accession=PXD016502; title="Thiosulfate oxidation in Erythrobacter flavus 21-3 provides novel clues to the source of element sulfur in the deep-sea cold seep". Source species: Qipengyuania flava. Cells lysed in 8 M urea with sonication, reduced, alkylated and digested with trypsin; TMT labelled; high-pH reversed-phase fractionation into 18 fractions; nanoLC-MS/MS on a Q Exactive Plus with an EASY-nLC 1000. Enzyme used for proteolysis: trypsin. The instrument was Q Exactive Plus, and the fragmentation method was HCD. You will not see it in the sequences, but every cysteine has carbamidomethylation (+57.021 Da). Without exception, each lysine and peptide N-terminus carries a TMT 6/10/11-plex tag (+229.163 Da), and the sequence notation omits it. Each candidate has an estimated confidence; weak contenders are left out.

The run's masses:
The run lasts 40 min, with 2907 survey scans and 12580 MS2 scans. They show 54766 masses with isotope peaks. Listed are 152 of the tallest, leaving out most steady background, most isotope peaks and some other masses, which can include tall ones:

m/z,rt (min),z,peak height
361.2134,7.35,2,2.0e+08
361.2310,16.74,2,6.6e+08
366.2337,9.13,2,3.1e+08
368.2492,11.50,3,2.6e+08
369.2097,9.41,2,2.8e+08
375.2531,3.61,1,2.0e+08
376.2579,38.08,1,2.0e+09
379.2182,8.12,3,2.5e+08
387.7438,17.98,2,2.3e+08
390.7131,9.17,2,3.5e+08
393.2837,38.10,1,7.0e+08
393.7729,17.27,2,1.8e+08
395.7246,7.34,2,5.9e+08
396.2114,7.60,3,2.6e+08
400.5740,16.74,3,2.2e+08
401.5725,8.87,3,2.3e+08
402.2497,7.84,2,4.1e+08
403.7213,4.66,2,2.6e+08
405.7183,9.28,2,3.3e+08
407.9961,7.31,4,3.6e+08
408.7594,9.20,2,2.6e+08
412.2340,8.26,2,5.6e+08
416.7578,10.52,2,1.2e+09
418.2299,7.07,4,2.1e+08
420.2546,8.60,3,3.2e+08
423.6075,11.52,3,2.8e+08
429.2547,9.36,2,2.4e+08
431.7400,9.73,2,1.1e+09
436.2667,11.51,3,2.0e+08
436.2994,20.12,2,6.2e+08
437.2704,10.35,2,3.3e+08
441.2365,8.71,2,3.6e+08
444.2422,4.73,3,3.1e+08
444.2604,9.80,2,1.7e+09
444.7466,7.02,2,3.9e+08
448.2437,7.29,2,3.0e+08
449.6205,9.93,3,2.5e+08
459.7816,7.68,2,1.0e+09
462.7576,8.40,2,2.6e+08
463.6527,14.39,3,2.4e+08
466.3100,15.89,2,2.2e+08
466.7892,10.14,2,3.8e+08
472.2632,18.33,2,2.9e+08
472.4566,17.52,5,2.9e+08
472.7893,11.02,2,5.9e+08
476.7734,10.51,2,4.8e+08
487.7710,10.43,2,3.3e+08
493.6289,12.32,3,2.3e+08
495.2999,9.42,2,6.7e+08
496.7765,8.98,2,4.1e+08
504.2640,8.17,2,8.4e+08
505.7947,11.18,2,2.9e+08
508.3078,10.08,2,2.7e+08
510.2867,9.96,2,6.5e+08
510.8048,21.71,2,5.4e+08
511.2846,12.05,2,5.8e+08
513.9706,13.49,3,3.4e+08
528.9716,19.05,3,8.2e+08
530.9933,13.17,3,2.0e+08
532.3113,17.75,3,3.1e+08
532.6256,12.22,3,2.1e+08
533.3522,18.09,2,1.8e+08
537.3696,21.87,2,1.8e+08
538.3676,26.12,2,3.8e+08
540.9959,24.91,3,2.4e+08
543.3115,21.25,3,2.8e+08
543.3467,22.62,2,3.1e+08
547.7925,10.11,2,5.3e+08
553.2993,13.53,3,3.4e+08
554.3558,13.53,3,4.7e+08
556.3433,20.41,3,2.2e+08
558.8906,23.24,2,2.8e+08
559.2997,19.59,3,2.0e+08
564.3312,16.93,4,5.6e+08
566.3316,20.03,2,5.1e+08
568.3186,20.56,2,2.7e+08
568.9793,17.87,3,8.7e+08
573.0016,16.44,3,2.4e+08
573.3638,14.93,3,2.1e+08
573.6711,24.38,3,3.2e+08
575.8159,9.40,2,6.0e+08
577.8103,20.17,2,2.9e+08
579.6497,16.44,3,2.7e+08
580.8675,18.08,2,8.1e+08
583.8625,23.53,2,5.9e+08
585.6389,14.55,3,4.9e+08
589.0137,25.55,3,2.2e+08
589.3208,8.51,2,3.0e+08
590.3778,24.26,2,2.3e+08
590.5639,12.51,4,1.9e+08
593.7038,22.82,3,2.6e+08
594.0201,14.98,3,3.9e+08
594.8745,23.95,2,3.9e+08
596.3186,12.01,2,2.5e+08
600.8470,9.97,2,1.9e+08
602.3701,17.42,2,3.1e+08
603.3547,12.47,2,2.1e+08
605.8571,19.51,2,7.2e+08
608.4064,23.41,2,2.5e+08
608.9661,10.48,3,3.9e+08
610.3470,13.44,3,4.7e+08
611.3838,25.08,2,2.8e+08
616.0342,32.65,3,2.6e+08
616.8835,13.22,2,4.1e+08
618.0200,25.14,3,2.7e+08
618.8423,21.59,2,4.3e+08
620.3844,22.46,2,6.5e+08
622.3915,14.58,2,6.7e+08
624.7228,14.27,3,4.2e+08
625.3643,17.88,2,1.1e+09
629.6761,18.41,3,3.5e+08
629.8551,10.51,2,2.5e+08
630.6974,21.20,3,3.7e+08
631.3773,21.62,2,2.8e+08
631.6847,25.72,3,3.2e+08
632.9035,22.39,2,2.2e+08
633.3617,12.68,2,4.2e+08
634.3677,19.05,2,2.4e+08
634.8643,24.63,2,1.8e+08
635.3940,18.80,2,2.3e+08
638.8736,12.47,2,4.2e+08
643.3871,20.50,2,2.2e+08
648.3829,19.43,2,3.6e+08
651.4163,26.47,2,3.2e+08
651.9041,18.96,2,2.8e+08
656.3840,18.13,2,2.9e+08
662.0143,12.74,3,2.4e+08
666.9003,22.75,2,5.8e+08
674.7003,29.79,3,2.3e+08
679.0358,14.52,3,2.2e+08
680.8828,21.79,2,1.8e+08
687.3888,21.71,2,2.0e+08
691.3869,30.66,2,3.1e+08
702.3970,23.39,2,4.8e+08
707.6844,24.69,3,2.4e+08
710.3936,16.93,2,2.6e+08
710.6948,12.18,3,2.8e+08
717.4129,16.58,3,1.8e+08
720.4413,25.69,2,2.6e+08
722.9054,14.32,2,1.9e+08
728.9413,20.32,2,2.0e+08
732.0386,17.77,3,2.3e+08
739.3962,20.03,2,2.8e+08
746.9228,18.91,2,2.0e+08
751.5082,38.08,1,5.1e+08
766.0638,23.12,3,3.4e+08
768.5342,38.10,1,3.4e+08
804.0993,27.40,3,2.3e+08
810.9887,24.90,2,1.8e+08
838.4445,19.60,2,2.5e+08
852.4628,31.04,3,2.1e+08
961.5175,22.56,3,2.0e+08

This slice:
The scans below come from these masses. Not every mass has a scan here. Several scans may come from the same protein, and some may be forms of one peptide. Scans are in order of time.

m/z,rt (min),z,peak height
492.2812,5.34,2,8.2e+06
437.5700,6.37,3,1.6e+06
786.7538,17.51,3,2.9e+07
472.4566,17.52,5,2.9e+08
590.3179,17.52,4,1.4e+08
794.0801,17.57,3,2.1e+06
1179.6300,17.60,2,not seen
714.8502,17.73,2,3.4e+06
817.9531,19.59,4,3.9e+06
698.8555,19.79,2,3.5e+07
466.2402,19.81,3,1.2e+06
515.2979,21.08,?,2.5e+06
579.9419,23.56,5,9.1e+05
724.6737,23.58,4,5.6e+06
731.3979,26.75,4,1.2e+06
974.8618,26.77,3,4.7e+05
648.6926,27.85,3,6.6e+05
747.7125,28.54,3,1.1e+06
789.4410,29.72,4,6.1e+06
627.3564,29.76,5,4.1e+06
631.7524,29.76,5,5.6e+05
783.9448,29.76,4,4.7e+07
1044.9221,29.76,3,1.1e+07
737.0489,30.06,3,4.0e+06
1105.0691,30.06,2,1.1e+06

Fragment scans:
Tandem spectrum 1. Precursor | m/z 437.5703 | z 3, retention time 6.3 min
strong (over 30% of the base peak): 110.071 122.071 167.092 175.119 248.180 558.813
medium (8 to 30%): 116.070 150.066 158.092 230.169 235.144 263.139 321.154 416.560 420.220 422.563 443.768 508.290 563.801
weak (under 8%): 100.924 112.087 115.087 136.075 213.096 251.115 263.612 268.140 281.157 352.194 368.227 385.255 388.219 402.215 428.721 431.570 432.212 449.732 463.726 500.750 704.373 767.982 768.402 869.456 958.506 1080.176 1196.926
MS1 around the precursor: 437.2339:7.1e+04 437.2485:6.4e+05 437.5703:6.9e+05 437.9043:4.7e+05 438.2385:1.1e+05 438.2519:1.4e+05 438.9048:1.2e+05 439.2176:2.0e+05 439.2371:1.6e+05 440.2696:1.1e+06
Leading candidate: unidentified

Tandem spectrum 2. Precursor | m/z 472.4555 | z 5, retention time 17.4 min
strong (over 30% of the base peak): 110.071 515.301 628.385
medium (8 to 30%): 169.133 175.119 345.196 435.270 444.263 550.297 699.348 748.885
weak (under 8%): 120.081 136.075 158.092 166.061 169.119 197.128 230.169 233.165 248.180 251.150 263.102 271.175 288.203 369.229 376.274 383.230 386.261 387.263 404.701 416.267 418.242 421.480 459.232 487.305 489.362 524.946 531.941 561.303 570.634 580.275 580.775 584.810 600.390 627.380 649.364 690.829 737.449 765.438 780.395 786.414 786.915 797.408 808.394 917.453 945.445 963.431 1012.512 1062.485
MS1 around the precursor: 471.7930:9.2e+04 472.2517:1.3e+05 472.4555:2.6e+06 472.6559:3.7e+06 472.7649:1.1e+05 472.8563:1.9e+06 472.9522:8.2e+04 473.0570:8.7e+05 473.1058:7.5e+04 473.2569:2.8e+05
Leading candidate: DVALHPVNDRPEHVDFLR (confidence 99%)
From: Large ribosomal subunit protein bL25 (rplY, A0A222EUH0, Qipengyuania flava)
Fragment ions:
110.071: imm. H
120.081: imm. F
158.092: y1-NH3
169.133: internal-PV-CO
175.119: y1
197.128: internal-PV
230.169: whole tag
251.150: internal-LH
263.102: internal-DF
271.175: y2-NH3
288.203: y2
345.196: b1
383.230: b5^2
416.267: a2
418.242: y3-NH3
435.270: y3
444.263: b2
487.305: a3
515.301: b3
524.946: b12^3
531.941: y13^3
550.297: y4
570.634: b13^3
584.810: y9^2
600.390: a4
628.385: b4
649.364: y5
690.829: y11-NH3^2
699.348: y11^2
737.449: a5
748.885: y12^2
765.438: b5
786.915: b12^2
797.408: y13^2
1012.512: y8

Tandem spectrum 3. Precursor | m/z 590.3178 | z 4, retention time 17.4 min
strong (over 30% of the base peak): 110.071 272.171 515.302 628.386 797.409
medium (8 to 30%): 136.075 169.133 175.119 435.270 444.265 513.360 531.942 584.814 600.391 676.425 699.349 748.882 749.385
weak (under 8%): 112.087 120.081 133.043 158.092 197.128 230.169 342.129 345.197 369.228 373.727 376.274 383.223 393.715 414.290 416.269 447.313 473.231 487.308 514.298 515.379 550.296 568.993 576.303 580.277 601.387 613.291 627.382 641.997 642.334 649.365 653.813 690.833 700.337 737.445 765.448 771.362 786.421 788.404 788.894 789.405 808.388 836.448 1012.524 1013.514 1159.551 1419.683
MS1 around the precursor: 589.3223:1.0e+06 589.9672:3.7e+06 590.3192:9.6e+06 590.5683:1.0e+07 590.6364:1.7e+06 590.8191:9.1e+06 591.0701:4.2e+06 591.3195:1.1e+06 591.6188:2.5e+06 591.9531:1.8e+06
Same neutral mass as scan 2, at another charge and at about the same time. Recurring here: that scan's y4, y5, y8, y9^2, y11^2, y12^2, y13^2 and y13^3.
Leading candidate: DVALHPVNDRPEHVDFLR (confidence 99%)
From: Large ribosomal subunit protein bL25 (rplY, A0A222EUH0, Qipengyuania flava)
Fragment ions:
110.071: imm. H
112.087: imm. R-NH3
120.081: imm. F
158.092: y1-NH3
169.133: internal-PV-CO
175.119: y1
197.128: internal-PV
230.169: whole tag
345.197: b1
383.223: b5^2
393.715: y6^2
416.269: a2
435.270: y3
444.265: b2
487.308: a3
515.302: b3
531.942: y13^3
550.296: y4
576.303: y9-NH3^2
584.814: y9^2
600.391: a4
628.386: b4
641.997: b15^3
642.334: b15^3 iso1
649.365: y5
690.833: y11-NH3^2
699.349: y11^2
737.445: a5
748.882: y12^2
749.385: y12^2 iso1
765.448: b5
786.421: y6
788.404: y13-H2O^2
788.894: y13-NH3^2
797.409: y13^2
1012.524: y8

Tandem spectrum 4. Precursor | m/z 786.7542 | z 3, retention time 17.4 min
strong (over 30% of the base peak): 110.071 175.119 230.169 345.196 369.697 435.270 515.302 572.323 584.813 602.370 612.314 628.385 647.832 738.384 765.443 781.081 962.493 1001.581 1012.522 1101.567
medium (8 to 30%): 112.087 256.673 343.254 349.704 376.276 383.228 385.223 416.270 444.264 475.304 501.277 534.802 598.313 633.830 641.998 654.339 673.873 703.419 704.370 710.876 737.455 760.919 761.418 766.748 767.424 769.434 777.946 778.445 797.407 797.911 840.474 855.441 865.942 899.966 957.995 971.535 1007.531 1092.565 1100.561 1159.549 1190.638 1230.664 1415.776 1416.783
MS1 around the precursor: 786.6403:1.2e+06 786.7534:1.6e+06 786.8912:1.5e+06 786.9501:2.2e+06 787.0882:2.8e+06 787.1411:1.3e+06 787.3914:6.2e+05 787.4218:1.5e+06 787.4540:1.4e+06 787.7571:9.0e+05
Same neutral mass as scan 2, at another charge and at about the same time. Recurring here: scan 2's b4, b5, b5^2, y1, y3, y8, y9^2 and y13^2.
Leading candidate: DVALHPVNDRPEHVDFLR (confidence 99%)
From: Large ribosomal subunit protein bL25 (rplY, A0A222EUH0, Qipengyuania flava)
Fragment ions:
110.071: imm. H
112.087: imm. R-NH3
175.119: y1
230.169: whole tag
345.196: b1
383.228: b5^2
416.270: a2
435.270: y3
444.264: b2
515.302: b3
584.813: y9^2
628.385: b4
673.873: b10^2
765.443: b5
781.081: p-NH3^3
797.407: y13^2
797.911: y13^2 iso1
855.441: b13^2
865.942: y14^2
957.995: y16^2
962.493: b15^2
1007.531: y17^2
1012.522: y8
1092.565: b17^2
1190.638: b9

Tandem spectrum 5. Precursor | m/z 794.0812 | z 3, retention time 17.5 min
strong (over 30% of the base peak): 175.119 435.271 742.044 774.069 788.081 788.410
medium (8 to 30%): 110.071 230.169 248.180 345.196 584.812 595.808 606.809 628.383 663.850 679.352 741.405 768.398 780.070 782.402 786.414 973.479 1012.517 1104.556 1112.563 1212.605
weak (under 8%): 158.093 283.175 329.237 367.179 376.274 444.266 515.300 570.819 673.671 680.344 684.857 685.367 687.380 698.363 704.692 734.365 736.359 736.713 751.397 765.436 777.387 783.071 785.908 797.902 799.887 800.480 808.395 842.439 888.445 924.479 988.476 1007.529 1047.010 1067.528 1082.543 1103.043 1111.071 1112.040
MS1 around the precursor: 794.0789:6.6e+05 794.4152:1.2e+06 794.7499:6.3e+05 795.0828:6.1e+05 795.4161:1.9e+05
Compared with scan 3, the neutral mass is about 21.98 Da heavier. The peaks in common include that scan's b3, b4, b5, y1, y3, y6, y8 and y9^2. Shifted by that mass, divided by the ion's charge: scan 3's y13^2 to 808.395.
Leading candidate: DVALHPVNDRPEHVDFLR and a sodium ion in place of a proton (+21.982 Da), position not fixed by the fragments (confidence 90%)
From: Large ribosomal subunit protein bL25 (rplY, A0A222EUH0, Qipengyuania flava)
Fragment ions:
110.071: imm. H
158.093: y1-NH3
175.119: y1
230.169: whole tag
345.196: b1
435.271: y3
444.266: b2
515.300: b3
584.812: y9^2
606.809: b9^2
628.383: b4
679.352: y17^3
684.857: b10^2
765.436: b5
768.398: y6-H2O
786.414: y6
788.081: p-H2O^3
788.410: p-NH3^3
797.902: b12^2
799.887: y13-NH3^2
808.395: y13^2
924.479: y15-H2O^2
973.479: b15^2
1012.517: y8
1047.010: b16^2
1212.605: b9

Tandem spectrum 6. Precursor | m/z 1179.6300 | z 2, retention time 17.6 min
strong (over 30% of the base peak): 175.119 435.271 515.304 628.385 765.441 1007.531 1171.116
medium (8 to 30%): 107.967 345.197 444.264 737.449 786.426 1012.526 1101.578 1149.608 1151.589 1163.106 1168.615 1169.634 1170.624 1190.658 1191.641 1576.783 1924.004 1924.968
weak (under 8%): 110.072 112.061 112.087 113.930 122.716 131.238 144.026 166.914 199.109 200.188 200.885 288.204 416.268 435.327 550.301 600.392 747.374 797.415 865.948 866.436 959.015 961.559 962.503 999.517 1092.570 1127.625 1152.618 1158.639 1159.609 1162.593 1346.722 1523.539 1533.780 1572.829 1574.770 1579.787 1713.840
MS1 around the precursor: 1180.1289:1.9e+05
Same neutral mass as scan 3, at another charge and at about the same time. The peaks in common include that scan's b4, b5, y1, y3, y4, y6, y8 and y13^2.
Leading candidate: DVALHPVNDRPEHVDFLR (confidence 99%)
From: Large ribosomal subunit protein bL25 (rplY, A0A222EUH0, Qipengyuania flava)
Fragment ions:
110.072: imm. H
112.087: imm. R-NH3
175.119: y1
288.204: y2
345.197: b1
416.268: a2
435.271: y3
444.264: b2
515.304: b3
550.301: y4
600.392: a4
628.385: b4
737.449: a5
765.441: b5
786.426: y6
797.415: y13^2
865.948: y14^2
961.559: b7
962.503: b15^2
1007.531: y17^2
1012.526: y8
1092.570: b17^2
1151.589: y9-NH3
1168.615: y9
1170.624: p-H2O^2
1171.116: p-NH3^2
1190.658: b9
1346.722: b10
1572.829: b12
1576.783: y13-NH3
1713.840: y14-NH3
1924.004: b15

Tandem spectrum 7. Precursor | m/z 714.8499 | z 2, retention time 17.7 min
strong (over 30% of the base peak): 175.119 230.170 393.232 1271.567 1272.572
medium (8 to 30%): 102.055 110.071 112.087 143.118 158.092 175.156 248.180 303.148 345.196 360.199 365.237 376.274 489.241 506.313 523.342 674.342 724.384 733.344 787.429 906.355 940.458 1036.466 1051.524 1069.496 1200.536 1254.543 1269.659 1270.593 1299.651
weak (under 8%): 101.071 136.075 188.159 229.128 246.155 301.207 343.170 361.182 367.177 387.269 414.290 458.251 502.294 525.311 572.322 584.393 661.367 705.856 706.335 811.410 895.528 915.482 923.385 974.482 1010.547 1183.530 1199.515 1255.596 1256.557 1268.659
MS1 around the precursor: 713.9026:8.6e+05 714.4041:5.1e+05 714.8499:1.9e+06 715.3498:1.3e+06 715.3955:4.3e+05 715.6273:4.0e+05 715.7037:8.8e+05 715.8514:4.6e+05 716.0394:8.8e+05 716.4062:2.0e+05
Leading candidate: YIW[Dioxidation]SEENAR (confidence 90%)
From: Acyl-CoA dehydrogenase (EKJ_26260, A0A3T1CLA2, Qipengyuania flava)
Fragment ions:
102.055: imm. E
112.087: imm. R-NH3
136.075: imm. Y
158.092: y1-NH3
175.119: y1
229.128: y2-NH3
230.170: whole tag
246.155: y2
343.170: y3-NH3
360.199: y3
365.237: a1
393.232: b1
489.241: y4
506.313: b2
706.335: p-NH3^2
724.384: b3
811.410: b4
906.355: y7-NH3
923.385: y7
940.458: b5
1036.466: y8
1069.496: b6
1183.530: b7

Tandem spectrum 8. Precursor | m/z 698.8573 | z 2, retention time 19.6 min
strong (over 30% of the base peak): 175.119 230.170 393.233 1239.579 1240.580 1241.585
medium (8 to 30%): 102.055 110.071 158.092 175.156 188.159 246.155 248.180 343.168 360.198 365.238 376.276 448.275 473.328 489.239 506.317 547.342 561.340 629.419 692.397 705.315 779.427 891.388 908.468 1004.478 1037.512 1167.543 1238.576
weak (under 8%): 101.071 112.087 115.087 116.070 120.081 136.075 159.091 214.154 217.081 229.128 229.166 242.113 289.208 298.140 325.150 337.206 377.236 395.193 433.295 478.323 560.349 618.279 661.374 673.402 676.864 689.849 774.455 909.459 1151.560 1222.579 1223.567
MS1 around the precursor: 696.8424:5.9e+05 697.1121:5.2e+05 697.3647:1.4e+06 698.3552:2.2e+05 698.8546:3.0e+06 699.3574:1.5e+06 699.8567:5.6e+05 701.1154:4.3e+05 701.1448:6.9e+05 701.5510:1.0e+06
Relative to scan 7, this peptide measures about 31.99 Da lighter. Shared peaks include that scan's b1, b2, y1, y2, y3 and y4. Shifted by that mass: scan 7's b3 to 692.397, b4 to 779.427, b5 to 908.468, b6 to 1037.512, b7 to 1151.560.
Leading candidate: YIWSEENAR (confidence 99%)
From: Acyl-CoA dehydrogenase (EKJ_26260, A0A3T1CLA2, Qipengyuania flava)
Fragment ions:
102.055: imm. E
112.087: imm. R-NH3
136.075: imm. Y
158.092: y1-NH3
159.091: imm. W
175.119: y1
217.081: internal-SE
229.128: y2-NH3
230.170: whole tag
246.155: y2
343.168: y3-NH3
360.198: y3
365.238: a1
393.233: b1
478.323: a2
489.239: y4
506.317: b2
618.279: y5
689.849: p-H2O^2
692.397: b3
705.315: y6
779.427: b4
891.388: y7
908.468: b5
1004.478: y8
1037.512: b6
1151.560: b7

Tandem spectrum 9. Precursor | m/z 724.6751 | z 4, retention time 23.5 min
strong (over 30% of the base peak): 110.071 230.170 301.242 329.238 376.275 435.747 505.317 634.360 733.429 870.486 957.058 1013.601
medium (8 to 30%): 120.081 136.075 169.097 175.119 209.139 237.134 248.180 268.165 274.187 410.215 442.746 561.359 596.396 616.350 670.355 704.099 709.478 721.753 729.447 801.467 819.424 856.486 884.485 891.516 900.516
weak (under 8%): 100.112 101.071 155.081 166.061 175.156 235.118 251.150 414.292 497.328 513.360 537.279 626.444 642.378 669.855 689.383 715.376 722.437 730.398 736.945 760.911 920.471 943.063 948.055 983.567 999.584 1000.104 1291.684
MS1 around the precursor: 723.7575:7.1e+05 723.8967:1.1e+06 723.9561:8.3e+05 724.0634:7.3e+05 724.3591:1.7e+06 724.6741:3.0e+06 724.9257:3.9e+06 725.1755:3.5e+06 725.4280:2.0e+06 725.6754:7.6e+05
Leading candidate: VPAVIYGGKEEPTLIHVEEK (confidence 99%)
From: Large ribosomal subunit protein bL25 (rplY, A0A222EUH0, Qipengyuania flava)
Fragment ions:
110.071: imm. H
136.075: imm. Y
169.097: internal-PA
209.139: internal-HV-CO
230.170: whole tag
237.134: internal-HV
251.150: internal-IH
268.165: internal-PAV
301.242: a1
329.238: b1
376.275: y1
435.747: y5^2
497.328: b3
505.317: y2
596.396: b4
616.350: y3-H2O
634.360: y3
709.478: b5
721.753: b16^3
733.429: y4
736.945: b10^2
801.467: b11^2
856.486: y19^3
870.486: y5
891.516: b13-H2O^2
900.516: b13^2
948.055: b14-H2O^2
957.058: b14^2
983.567: y6
1013.601: b15^2

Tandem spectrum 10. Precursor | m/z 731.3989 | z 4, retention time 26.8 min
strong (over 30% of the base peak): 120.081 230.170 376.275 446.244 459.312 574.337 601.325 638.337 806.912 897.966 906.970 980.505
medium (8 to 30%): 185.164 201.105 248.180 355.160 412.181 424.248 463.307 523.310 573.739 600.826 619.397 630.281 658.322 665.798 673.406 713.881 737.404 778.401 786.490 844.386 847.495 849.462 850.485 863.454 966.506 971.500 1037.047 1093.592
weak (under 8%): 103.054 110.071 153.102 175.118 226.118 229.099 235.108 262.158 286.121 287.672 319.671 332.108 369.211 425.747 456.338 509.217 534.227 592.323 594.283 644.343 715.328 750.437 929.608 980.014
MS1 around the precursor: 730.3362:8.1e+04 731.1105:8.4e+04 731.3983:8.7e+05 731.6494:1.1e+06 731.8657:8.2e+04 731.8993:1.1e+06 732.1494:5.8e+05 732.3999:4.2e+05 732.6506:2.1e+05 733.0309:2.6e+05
Leading candidate: TDPDADKPQEGISFILVDM[Oxidation]K (confidence 99%)
From: Acyl-CoA dehydrogenase (EKJ_26260, A0A3T1CLA2, Qipengyuania flava)
Fragment ions:
120.081: imm. F
226.118: internal-PQ
230.170: whole tag
235.108: internal-SF
262.158: y2^2
287.672: y3-CH4SO^2
319.671: y3^2
355.160: internal-PQE
376.275: y1
412.181: internal-PQEG
425.747: y5^2
446.244: b2
459.312: y2-CH4SO
523.310: y2
574.337: y3-CH4SO
592.323: b7-H2O^2
601.325: b7^2
638.337: y3
658.322: b4
673.406: y4-CH4SO
713.881: b9^2
737.404: y4
778.401: b10^2
786.490: y5-CH4SO
806.912: b11^2
844.386: b6
850.485: y5
863.454: b12^2
897.966: b13-H2O^2
906.970: b13^2
971.500: b14-H2O^2
980.505: b14^2
1037.047: b15^2
1093.592: b16^2

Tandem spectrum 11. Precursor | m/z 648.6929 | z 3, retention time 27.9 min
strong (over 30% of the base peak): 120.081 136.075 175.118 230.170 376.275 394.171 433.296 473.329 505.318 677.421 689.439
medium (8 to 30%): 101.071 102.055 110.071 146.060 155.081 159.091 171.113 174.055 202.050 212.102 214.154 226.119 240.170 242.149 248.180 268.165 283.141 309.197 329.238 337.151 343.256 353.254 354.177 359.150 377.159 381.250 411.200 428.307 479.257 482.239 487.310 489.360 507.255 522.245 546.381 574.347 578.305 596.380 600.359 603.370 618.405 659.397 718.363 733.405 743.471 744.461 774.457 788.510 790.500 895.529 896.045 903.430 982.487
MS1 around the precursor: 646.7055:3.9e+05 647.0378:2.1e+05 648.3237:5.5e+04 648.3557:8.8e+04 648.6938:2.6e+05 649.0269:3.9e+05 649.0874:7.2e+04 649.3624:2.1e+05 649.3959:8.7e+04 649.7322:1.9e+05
Leading candidate: not identified

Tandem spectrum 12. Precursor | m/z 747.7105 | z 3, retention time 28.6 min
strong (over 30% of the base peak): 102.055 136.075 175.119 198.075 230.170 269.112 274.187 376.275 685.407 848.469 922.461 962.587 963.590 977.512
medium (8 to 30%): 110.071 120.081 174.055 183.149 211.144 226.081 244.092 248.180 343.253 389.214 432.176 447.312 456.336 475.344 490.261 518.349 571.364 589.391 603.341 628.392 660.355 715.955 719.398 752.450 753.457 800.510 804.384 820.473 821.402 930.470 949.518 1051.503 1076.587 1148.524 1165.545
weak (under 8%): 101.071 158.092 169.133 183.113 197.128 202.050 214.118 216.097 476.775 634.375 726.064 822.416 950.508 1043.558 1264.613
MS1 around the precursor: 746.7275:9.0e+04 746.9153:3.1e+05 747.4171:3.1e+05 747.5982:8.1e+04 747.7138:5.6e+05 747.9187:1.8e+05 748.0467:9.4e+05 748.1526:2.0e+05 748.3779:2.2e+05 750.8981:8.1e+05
Leading candidate: LLDGGYEVNETW[Dioxidation]LTDVR (confidence 90%)
From: Acyl-CoA dehydrogenase (EKJ_26260, A0A3T1CLA2, Qipengyuania flava)
Fragment ions:
102.055: imm. E
136.075: imm. Y
158.092: y1-NH3
175.119: y1
214.118: internal-VN
216.097: internal-NE-CO
226.081: internal-NE-H2O
230.170: whole tag
244.092: internal-NE
274.187: y2
343.253: b1
389.214: y3
456.336: b2
490.261: y4
571.364: b3
603.341: y5
685.407: b5
804.384: y6-NH3
820.473: a6
848.469: b6
922.461: y7
949.518: a7
977.512: b7
1051.503: y8
1076.587: b8
1148.524: y9-NH3
1165.545: y9
1264.613: y10

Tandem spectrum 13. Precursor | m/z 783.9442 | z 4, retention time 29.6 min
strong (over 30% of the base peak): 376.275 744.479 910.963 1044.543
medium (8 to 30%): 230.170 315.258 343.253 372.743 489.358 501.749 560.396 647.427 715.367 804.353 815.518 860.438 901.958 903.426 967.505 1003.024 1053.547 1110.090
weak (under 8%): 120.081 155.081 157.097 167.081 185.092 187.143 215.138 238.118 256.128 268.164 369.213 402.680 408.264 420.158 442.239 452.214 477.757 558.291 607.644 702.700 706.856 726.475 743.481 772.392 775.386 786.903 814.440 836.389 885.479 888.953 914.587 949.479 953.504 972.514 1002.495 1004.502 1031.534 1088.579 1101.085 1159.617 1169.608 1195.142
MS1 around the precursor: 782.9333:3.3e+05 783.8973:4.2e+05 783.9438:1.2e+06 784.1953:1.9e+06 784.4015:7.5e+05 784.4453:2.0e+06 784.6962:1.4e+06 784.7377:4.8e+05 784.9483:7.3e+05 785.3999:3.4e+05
Leading candidate: LPTGSESAITDRDFTIATLVAPSALK (confidence 99%)
From: Large ribosomal subunit protein bL25 (rplY, A0A222EUH0, Qipengyuania flava)
Fragment ions:
120.081: imm. F
157.097: internal-PS-CO
167.081: internal-PS-H2O
185.092: internal-PS
187.143: internal-IT-CO
215.138: internal-IT
230.170: whole tag
238.118: internal-PTG-H2O
256.128: internal-PTG
268.164: internal-VAP
315.258: a1
343.253: b1
369.213: internal-PSAL
372.743: y5^2
376.275: y1
408.264: y6^2
489.358: y2
560.396: y3
647.427: y4
726.475: y5-H2O
744.479: y5
786.903: b13^2
815.518: y6
860.438: b14^2
901.958: b15-H2O^2
910.963: b15^2
914.587: y7
967.505: b16^2
972.514: b8
1003.024: b17^2
1044.543: b18-H2O^2
1053.547: b18^2
1101.085: b19-H2O^2
1110.090: b19^2
1159.617: b20^2
1195.142: b21^2

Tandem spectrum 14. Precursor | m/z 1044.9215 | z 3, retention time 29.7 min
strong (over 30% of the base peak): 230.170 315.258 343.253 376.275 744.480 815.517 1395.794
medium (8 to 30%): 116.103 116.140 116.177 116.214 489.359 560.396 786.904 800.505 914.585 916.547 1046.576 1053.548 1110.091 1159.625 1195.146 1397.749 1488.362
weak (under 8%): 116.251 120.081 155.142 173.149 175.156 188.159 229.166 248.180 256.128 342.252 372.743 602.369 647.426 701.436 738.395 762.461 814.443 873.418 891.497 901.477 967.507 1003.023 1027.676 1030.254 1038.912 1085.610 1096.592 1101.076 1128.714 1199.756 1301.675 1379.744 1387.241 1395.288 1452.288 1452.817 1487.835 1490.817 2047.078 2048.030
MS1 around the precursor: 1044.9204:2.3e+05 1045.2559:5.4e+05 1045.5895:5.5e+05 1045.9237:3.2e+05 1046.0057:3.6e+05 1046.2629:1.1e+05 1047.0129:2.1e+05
The same neutral mass as scan 13, at another charge and at about the same time. Recurring here: scan 13's y1, y2, y3, y4, y5, y5^2, y6 and y7.
Leading candidate: LPTGSESAITDRDFTIATLVAPSALK (confidence 99%)
From: Large ribosomal subunit protein bL25 (rplY, A0A222EUH0, Qipengyuania flava)
Fragment ions:
120.081: imm. F
230.170: whole tag
256.128: internal-PTG
315.258: a1
343.253: b1
372.743: y5^2
376.275: y1
489.359: y2
560.396: y3
647.426: y4
744.480: y5
786.904: b13^2
814.443: b6
815.517: y6
901.477: b7
914.585: y7
916.547: y15^2
967.507: b16^2
1003.023: b17^2
1027.676: y8
1038.912: p-H2O^3
1053.548: b18^2
1085.610: b9
1101.076: b19-H2O^2
1110.091: b19^2
1128.714: y9
1159.625: b20^2
1195.146: b21^2
1199.756: y10
1301.675: b11
1387.241: y25-NH3^2

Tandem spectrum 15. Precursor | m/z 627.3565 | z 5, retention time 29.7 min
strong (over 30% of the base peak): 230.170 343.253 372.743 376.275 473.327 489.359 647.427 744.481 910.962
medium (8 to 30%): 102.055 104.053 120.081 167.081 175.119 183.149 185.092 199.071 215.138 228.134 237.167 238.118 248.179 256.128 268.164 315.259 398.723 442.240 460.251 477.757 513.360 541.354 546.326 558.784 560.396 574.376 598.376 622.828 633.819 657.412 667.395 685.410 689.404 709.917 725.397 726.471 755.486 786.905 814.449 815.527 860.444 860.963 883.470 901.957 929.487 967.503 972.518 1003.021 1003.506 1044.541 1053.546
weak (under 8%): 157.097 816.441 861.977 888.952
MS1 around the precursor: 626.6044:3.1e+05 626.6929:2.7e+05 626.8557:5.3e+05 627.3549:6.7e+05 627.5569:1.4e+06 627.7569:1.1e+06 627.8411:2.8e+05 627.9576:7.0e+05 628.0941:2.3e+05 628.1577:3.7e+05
The same neutral mass as scan 13, in a different charge state and at about the same time. Shared peaks include that scan's b17^2, b18^2, y1, y2, y3, y4, y5 and y5^2.
Leading candidate: LPTGSESAITDRDFTIATLVAPSALK (confidence 99%)
From: Large ribosomal subunit protein bL25 (rplY, A0A222EUH0, Qipengyuania flava)
Fragment ions:
102.055: imm. E
120.081: imm. F
157.097: internal-PS-CO
167.081: internal-PS-H2O
185.092: internal-PS
215.138: internal-IT
230.170: whole tag
238.118: internal-PTG-H2O
256.128: internal-PTG
268.164: internal-VAP
315.259: a1
343.253: b1
372.743: y5^2
376.275: y1
489.359: y2
513.360: a3
541.354: b3
560.396: y3
598.376: b4
647.427: y4
657.412: a5
667.395: b5-H2O
685.410: b5
726.471: y5-H2O
744.481: y5
786.905: b13^2
814.449: b6
860.444: b14^2
883.470: b7-H2O
901.957: b15-H2O^2
910.962: b15^2
967.503: b16^2
972.518: b8
1003.021: b17^2
1044.541: b18-H2O^2
1053.546: b18^2

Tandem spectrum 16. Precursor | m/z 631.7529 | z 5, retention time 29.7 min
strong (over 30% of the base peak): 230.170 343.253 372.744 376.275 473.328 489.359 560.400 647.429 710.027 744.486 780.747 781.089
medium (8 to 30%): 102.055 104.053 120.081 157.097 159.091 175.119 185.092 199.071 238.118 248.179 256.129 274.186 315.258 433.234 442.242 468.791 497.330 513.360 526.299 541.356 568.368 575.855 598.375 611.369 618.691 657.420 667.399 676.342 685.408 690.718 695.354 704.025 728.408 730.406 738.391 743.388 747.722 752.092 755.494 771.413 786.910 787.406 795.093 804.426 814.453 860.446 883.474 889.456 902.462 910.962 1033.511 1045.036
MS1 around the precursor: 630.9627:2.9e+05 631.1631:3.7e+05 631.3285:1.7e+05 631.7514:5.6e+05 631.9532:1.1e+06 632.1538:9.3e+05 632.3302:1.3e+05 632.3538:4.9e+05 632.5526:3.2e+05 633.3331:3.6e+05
Leading candidate: none found

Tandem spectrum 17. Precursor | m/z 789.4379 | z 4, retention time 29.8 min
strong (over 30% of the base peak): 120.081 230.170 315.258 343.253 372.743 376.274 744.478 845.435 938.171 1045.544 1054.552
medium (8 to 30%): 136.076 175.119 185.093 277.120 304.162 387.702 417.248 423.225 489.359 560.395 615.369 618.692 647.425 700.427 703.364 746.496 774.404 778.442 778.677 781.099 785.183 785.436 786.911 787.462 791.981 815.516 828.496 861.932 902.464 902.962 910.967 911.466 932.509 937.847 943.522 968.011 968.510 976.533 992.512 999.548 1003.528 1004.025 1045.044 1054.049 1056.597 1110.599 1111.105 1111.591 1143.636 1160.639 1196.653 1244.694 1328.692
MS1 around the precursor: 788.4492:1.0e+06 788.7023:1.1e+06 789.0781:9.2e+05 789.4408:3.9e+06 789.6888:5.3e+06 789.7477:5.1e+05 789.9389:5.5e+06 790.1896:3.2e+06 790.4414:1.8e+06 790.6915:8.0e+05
Leading candidate: none found

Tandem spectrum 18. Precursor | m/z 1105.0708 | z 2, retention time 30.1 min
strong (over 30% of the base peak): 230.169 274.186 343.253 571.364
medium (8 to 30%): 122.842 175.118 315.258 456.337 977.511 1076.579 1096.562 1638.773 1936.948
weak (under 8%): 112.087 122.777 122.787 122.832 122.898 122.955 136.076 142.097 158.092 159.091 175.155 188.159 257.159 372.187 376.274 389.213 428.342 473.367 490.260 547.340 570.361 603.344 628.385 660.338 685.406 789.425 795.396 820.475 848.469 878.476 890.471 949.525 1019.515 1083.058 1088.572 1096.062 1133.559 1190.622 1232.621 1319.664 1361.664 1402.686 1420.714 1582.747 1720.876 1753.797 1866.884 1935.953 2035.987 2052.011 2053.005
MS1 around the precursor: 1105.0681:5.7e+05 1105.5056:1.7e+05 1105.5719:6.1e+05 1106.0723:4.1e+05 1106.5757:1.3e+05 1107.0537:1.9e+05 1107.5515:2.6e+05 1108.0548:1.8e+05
Against scan 12, the neutral mass is about 31.98 Da lighter. Recurring here: scan 12's b6, b7, b8, y1, y2, y3, y4 and y5. Shifted by that mass: scan 12's y7 to 890.471, y8 to 1019.515, y9 to 1133.559, y10 to 1232.621.
Leading candidate: LLDGGYEVNETWLTDVR (confidence 99%)
From: Acyl-CoA dehydrogenase (EKJ_26260, A0A3T1CLA2, Qipengyuania flava)
Fragment ions:
112.087: imm. R-NH3
136.076: imm. Y
158.092: y1-NH3
159.091: imm. W
175.118: y1
230.169: whole tag
257.159: y2-NH3
274.186: y2
315.258: a1
343.253: b1
372.187: y3-NH3
389.213: y3
428.342: a2
456.337: b2
490.260: y4
571.364: b3
603.344: y5
628.385: b4
685.406: b5
789.425: y6
820.475: a6
848.469: b6
890.471: y7
977.511: b7
1019.515: y8
1076.579: b8
1096.062: p-H2O^2
1096.562: p-NH3^2
1133.559: y9
1190.622: b9
1232.621: y10
1319.664: b10
1361.664: y11
1420.714: b11
1638.773: y14
1753.797: y15
1866.884: y16
1935.953: b15
1936.948: b15 iso1

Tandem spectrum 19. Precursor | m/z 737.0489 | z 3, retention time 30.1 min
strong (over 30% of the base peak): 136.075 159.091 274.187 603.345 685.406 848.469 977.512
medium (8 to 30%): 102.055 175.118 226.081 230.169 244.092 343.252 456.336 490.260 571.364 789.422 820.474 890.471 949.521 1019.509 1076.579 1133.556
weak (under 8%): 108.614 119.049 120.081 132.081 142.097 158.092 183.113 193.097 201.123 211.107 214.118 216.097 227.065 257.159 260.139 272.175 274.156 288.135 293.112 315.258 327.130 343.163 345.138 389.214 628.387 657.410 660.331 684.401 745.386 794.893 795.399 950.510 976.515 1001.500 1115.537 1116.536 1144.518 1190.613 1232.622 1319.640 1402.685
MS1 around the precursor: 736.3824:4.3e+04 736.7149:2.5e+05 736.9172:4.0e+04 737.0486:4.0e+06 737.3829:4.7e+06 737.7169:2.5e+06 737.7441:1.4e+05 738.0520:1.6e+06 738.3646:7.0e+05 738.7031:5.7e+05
The same neutral mass as scan 18, in a different charge state and at about the same time. Recurring here: scan 18's y3, y4, y5, y6, y7, y8, y9 and y10.
Leading candidate: LLDGGYEVNETWLTDVR (confidence 99%)
From: Acyl-CoA dehydrogenase (EKJ_26260, A0A3T1CLA2, Qipengyuania flava)
Fragment ions:
102.055: imm. E
136.075: imm. Y
158.092: y1-NH3
159.091: imm. W
175.118: y1
214.118: internal-VN
216.097: internal-NE-CO
226.081: internal-NE-H2O
230.169: whole tag
244.092: internal-NE
257.159: y2-NH3
260.139: internal-TW-CO
274.187: y2
288.135: internal-TW
293.112: internal-YE
315.258: a1
327.130: internal-NET-H2O
343.163: internal-EVN
343.252: b1
345.138: internal-NET
389.214: y3
456.336: b2
490.260: y4
571.364: b3
603.345: y5
628.387: b4
657.410: a5
685.406: b5
789.422: y6
820.474: a6
848.469: b6
890.471: y7
949.521: a7
977.512: b7
1001.500: y8-H2O
1019.509: y8
1076.579: b8
1115.537: y9-H2O
1116.536: y9-NH3
1133.556: y9
1190.613: b9
1232.622: y10

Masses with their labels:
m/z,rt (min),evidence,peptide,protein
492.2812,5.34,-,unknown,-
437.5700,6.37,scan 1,unknown,-
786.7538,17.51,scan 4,DVALHPVNDRPEHVDFLR,rplY
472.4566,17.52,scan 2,DVALHPVNDRPEHVDFLR,rplY
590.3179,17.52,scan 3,DVALHPVNDRPEHVDFLR,rplY
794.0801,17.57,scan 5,DVALHPVNDRPEHVDFLR with a sodium ion in place of a proton (+21.982 Da); the site is not settled,rplY
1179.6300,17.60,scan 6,DVALHPVNDRPEHVDFLR,rplY
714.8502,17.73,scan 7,YIW[Dioxidation]SEENAR,Acyl-CoA dehydrogenase (A0A3T1CLA2)
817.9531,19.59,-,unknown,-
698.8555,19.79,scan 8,YIWSEENAR,Acyl-CoA dehydrogenase (A0A3T1CLA2)
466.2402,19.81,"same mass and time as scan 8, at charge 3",YIWSEENAR,Acyl-CoA dehydrogenase (A0A3T1CLA2)
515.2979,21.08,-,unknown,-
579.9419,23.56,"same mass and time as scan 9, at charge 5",VPAVIYGGKEEPTLIHVEEK,rplY
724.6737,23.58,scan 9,VPAVIYGGKEEPTLIHVEEK,rplY
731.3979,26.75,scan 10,TDPDADKPQEGISFILVDM[Oxidation]K,Acyl-CoA dehydrogenase (A0A3T1CLA2)
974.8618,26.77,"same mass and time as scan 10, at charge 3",TDPDADKPQEGISFILVDM[Oxidation]K,Acyl-CoA dehydrogenase (A0A3T1CLA2)
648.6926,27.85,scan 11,unknown,-
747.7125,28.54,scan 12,LLDGGYEVNETW[Dioxidation]LTDVR,Acyl-CoA dehydrogenase (A0A3T1CLA2)
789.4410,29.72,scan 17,unknown,-
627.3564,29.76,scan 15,LPTGSESAITDRDFTIATLVAPSALK,rplY
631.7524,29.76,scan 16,unknown,-
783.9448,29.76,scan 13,LPTGSESAITDRDFTIATLVAPSALK,rplY
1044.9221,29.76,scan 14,LPTGSESAITDRDFTIATLVAPSALK,rplY
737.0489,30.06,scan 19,LLDGGYEVNETWLTDVR,Acyl-CoA dehydrogenase (A0A3T1CLA2)
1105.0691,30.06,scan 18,LLDGGYEVNETWLTDVR,Acyl-CoA dehydrogenase (A0A3T1CLA2)

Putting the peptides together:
- Scans 2, 3, 4, 5, 6, 9, 13, 14 and 15: 3 peptides of Large ribosomal subunit protein bL25 (rplY, A0A222EUH0, Qipengyuania flava). These scans cover residues 29-48, 79-96 and 166-191 of its 223 residues.
- Scans 7, 8, 10, 12, 18 and 19: 3 peptides of Acyl-CoA dehydrogenase (EKJ_26260, A0A3T1CLA2, Qipengyuania flava). These scans cover residues 74-82, 174-193 and 204-220 of its 399 residues.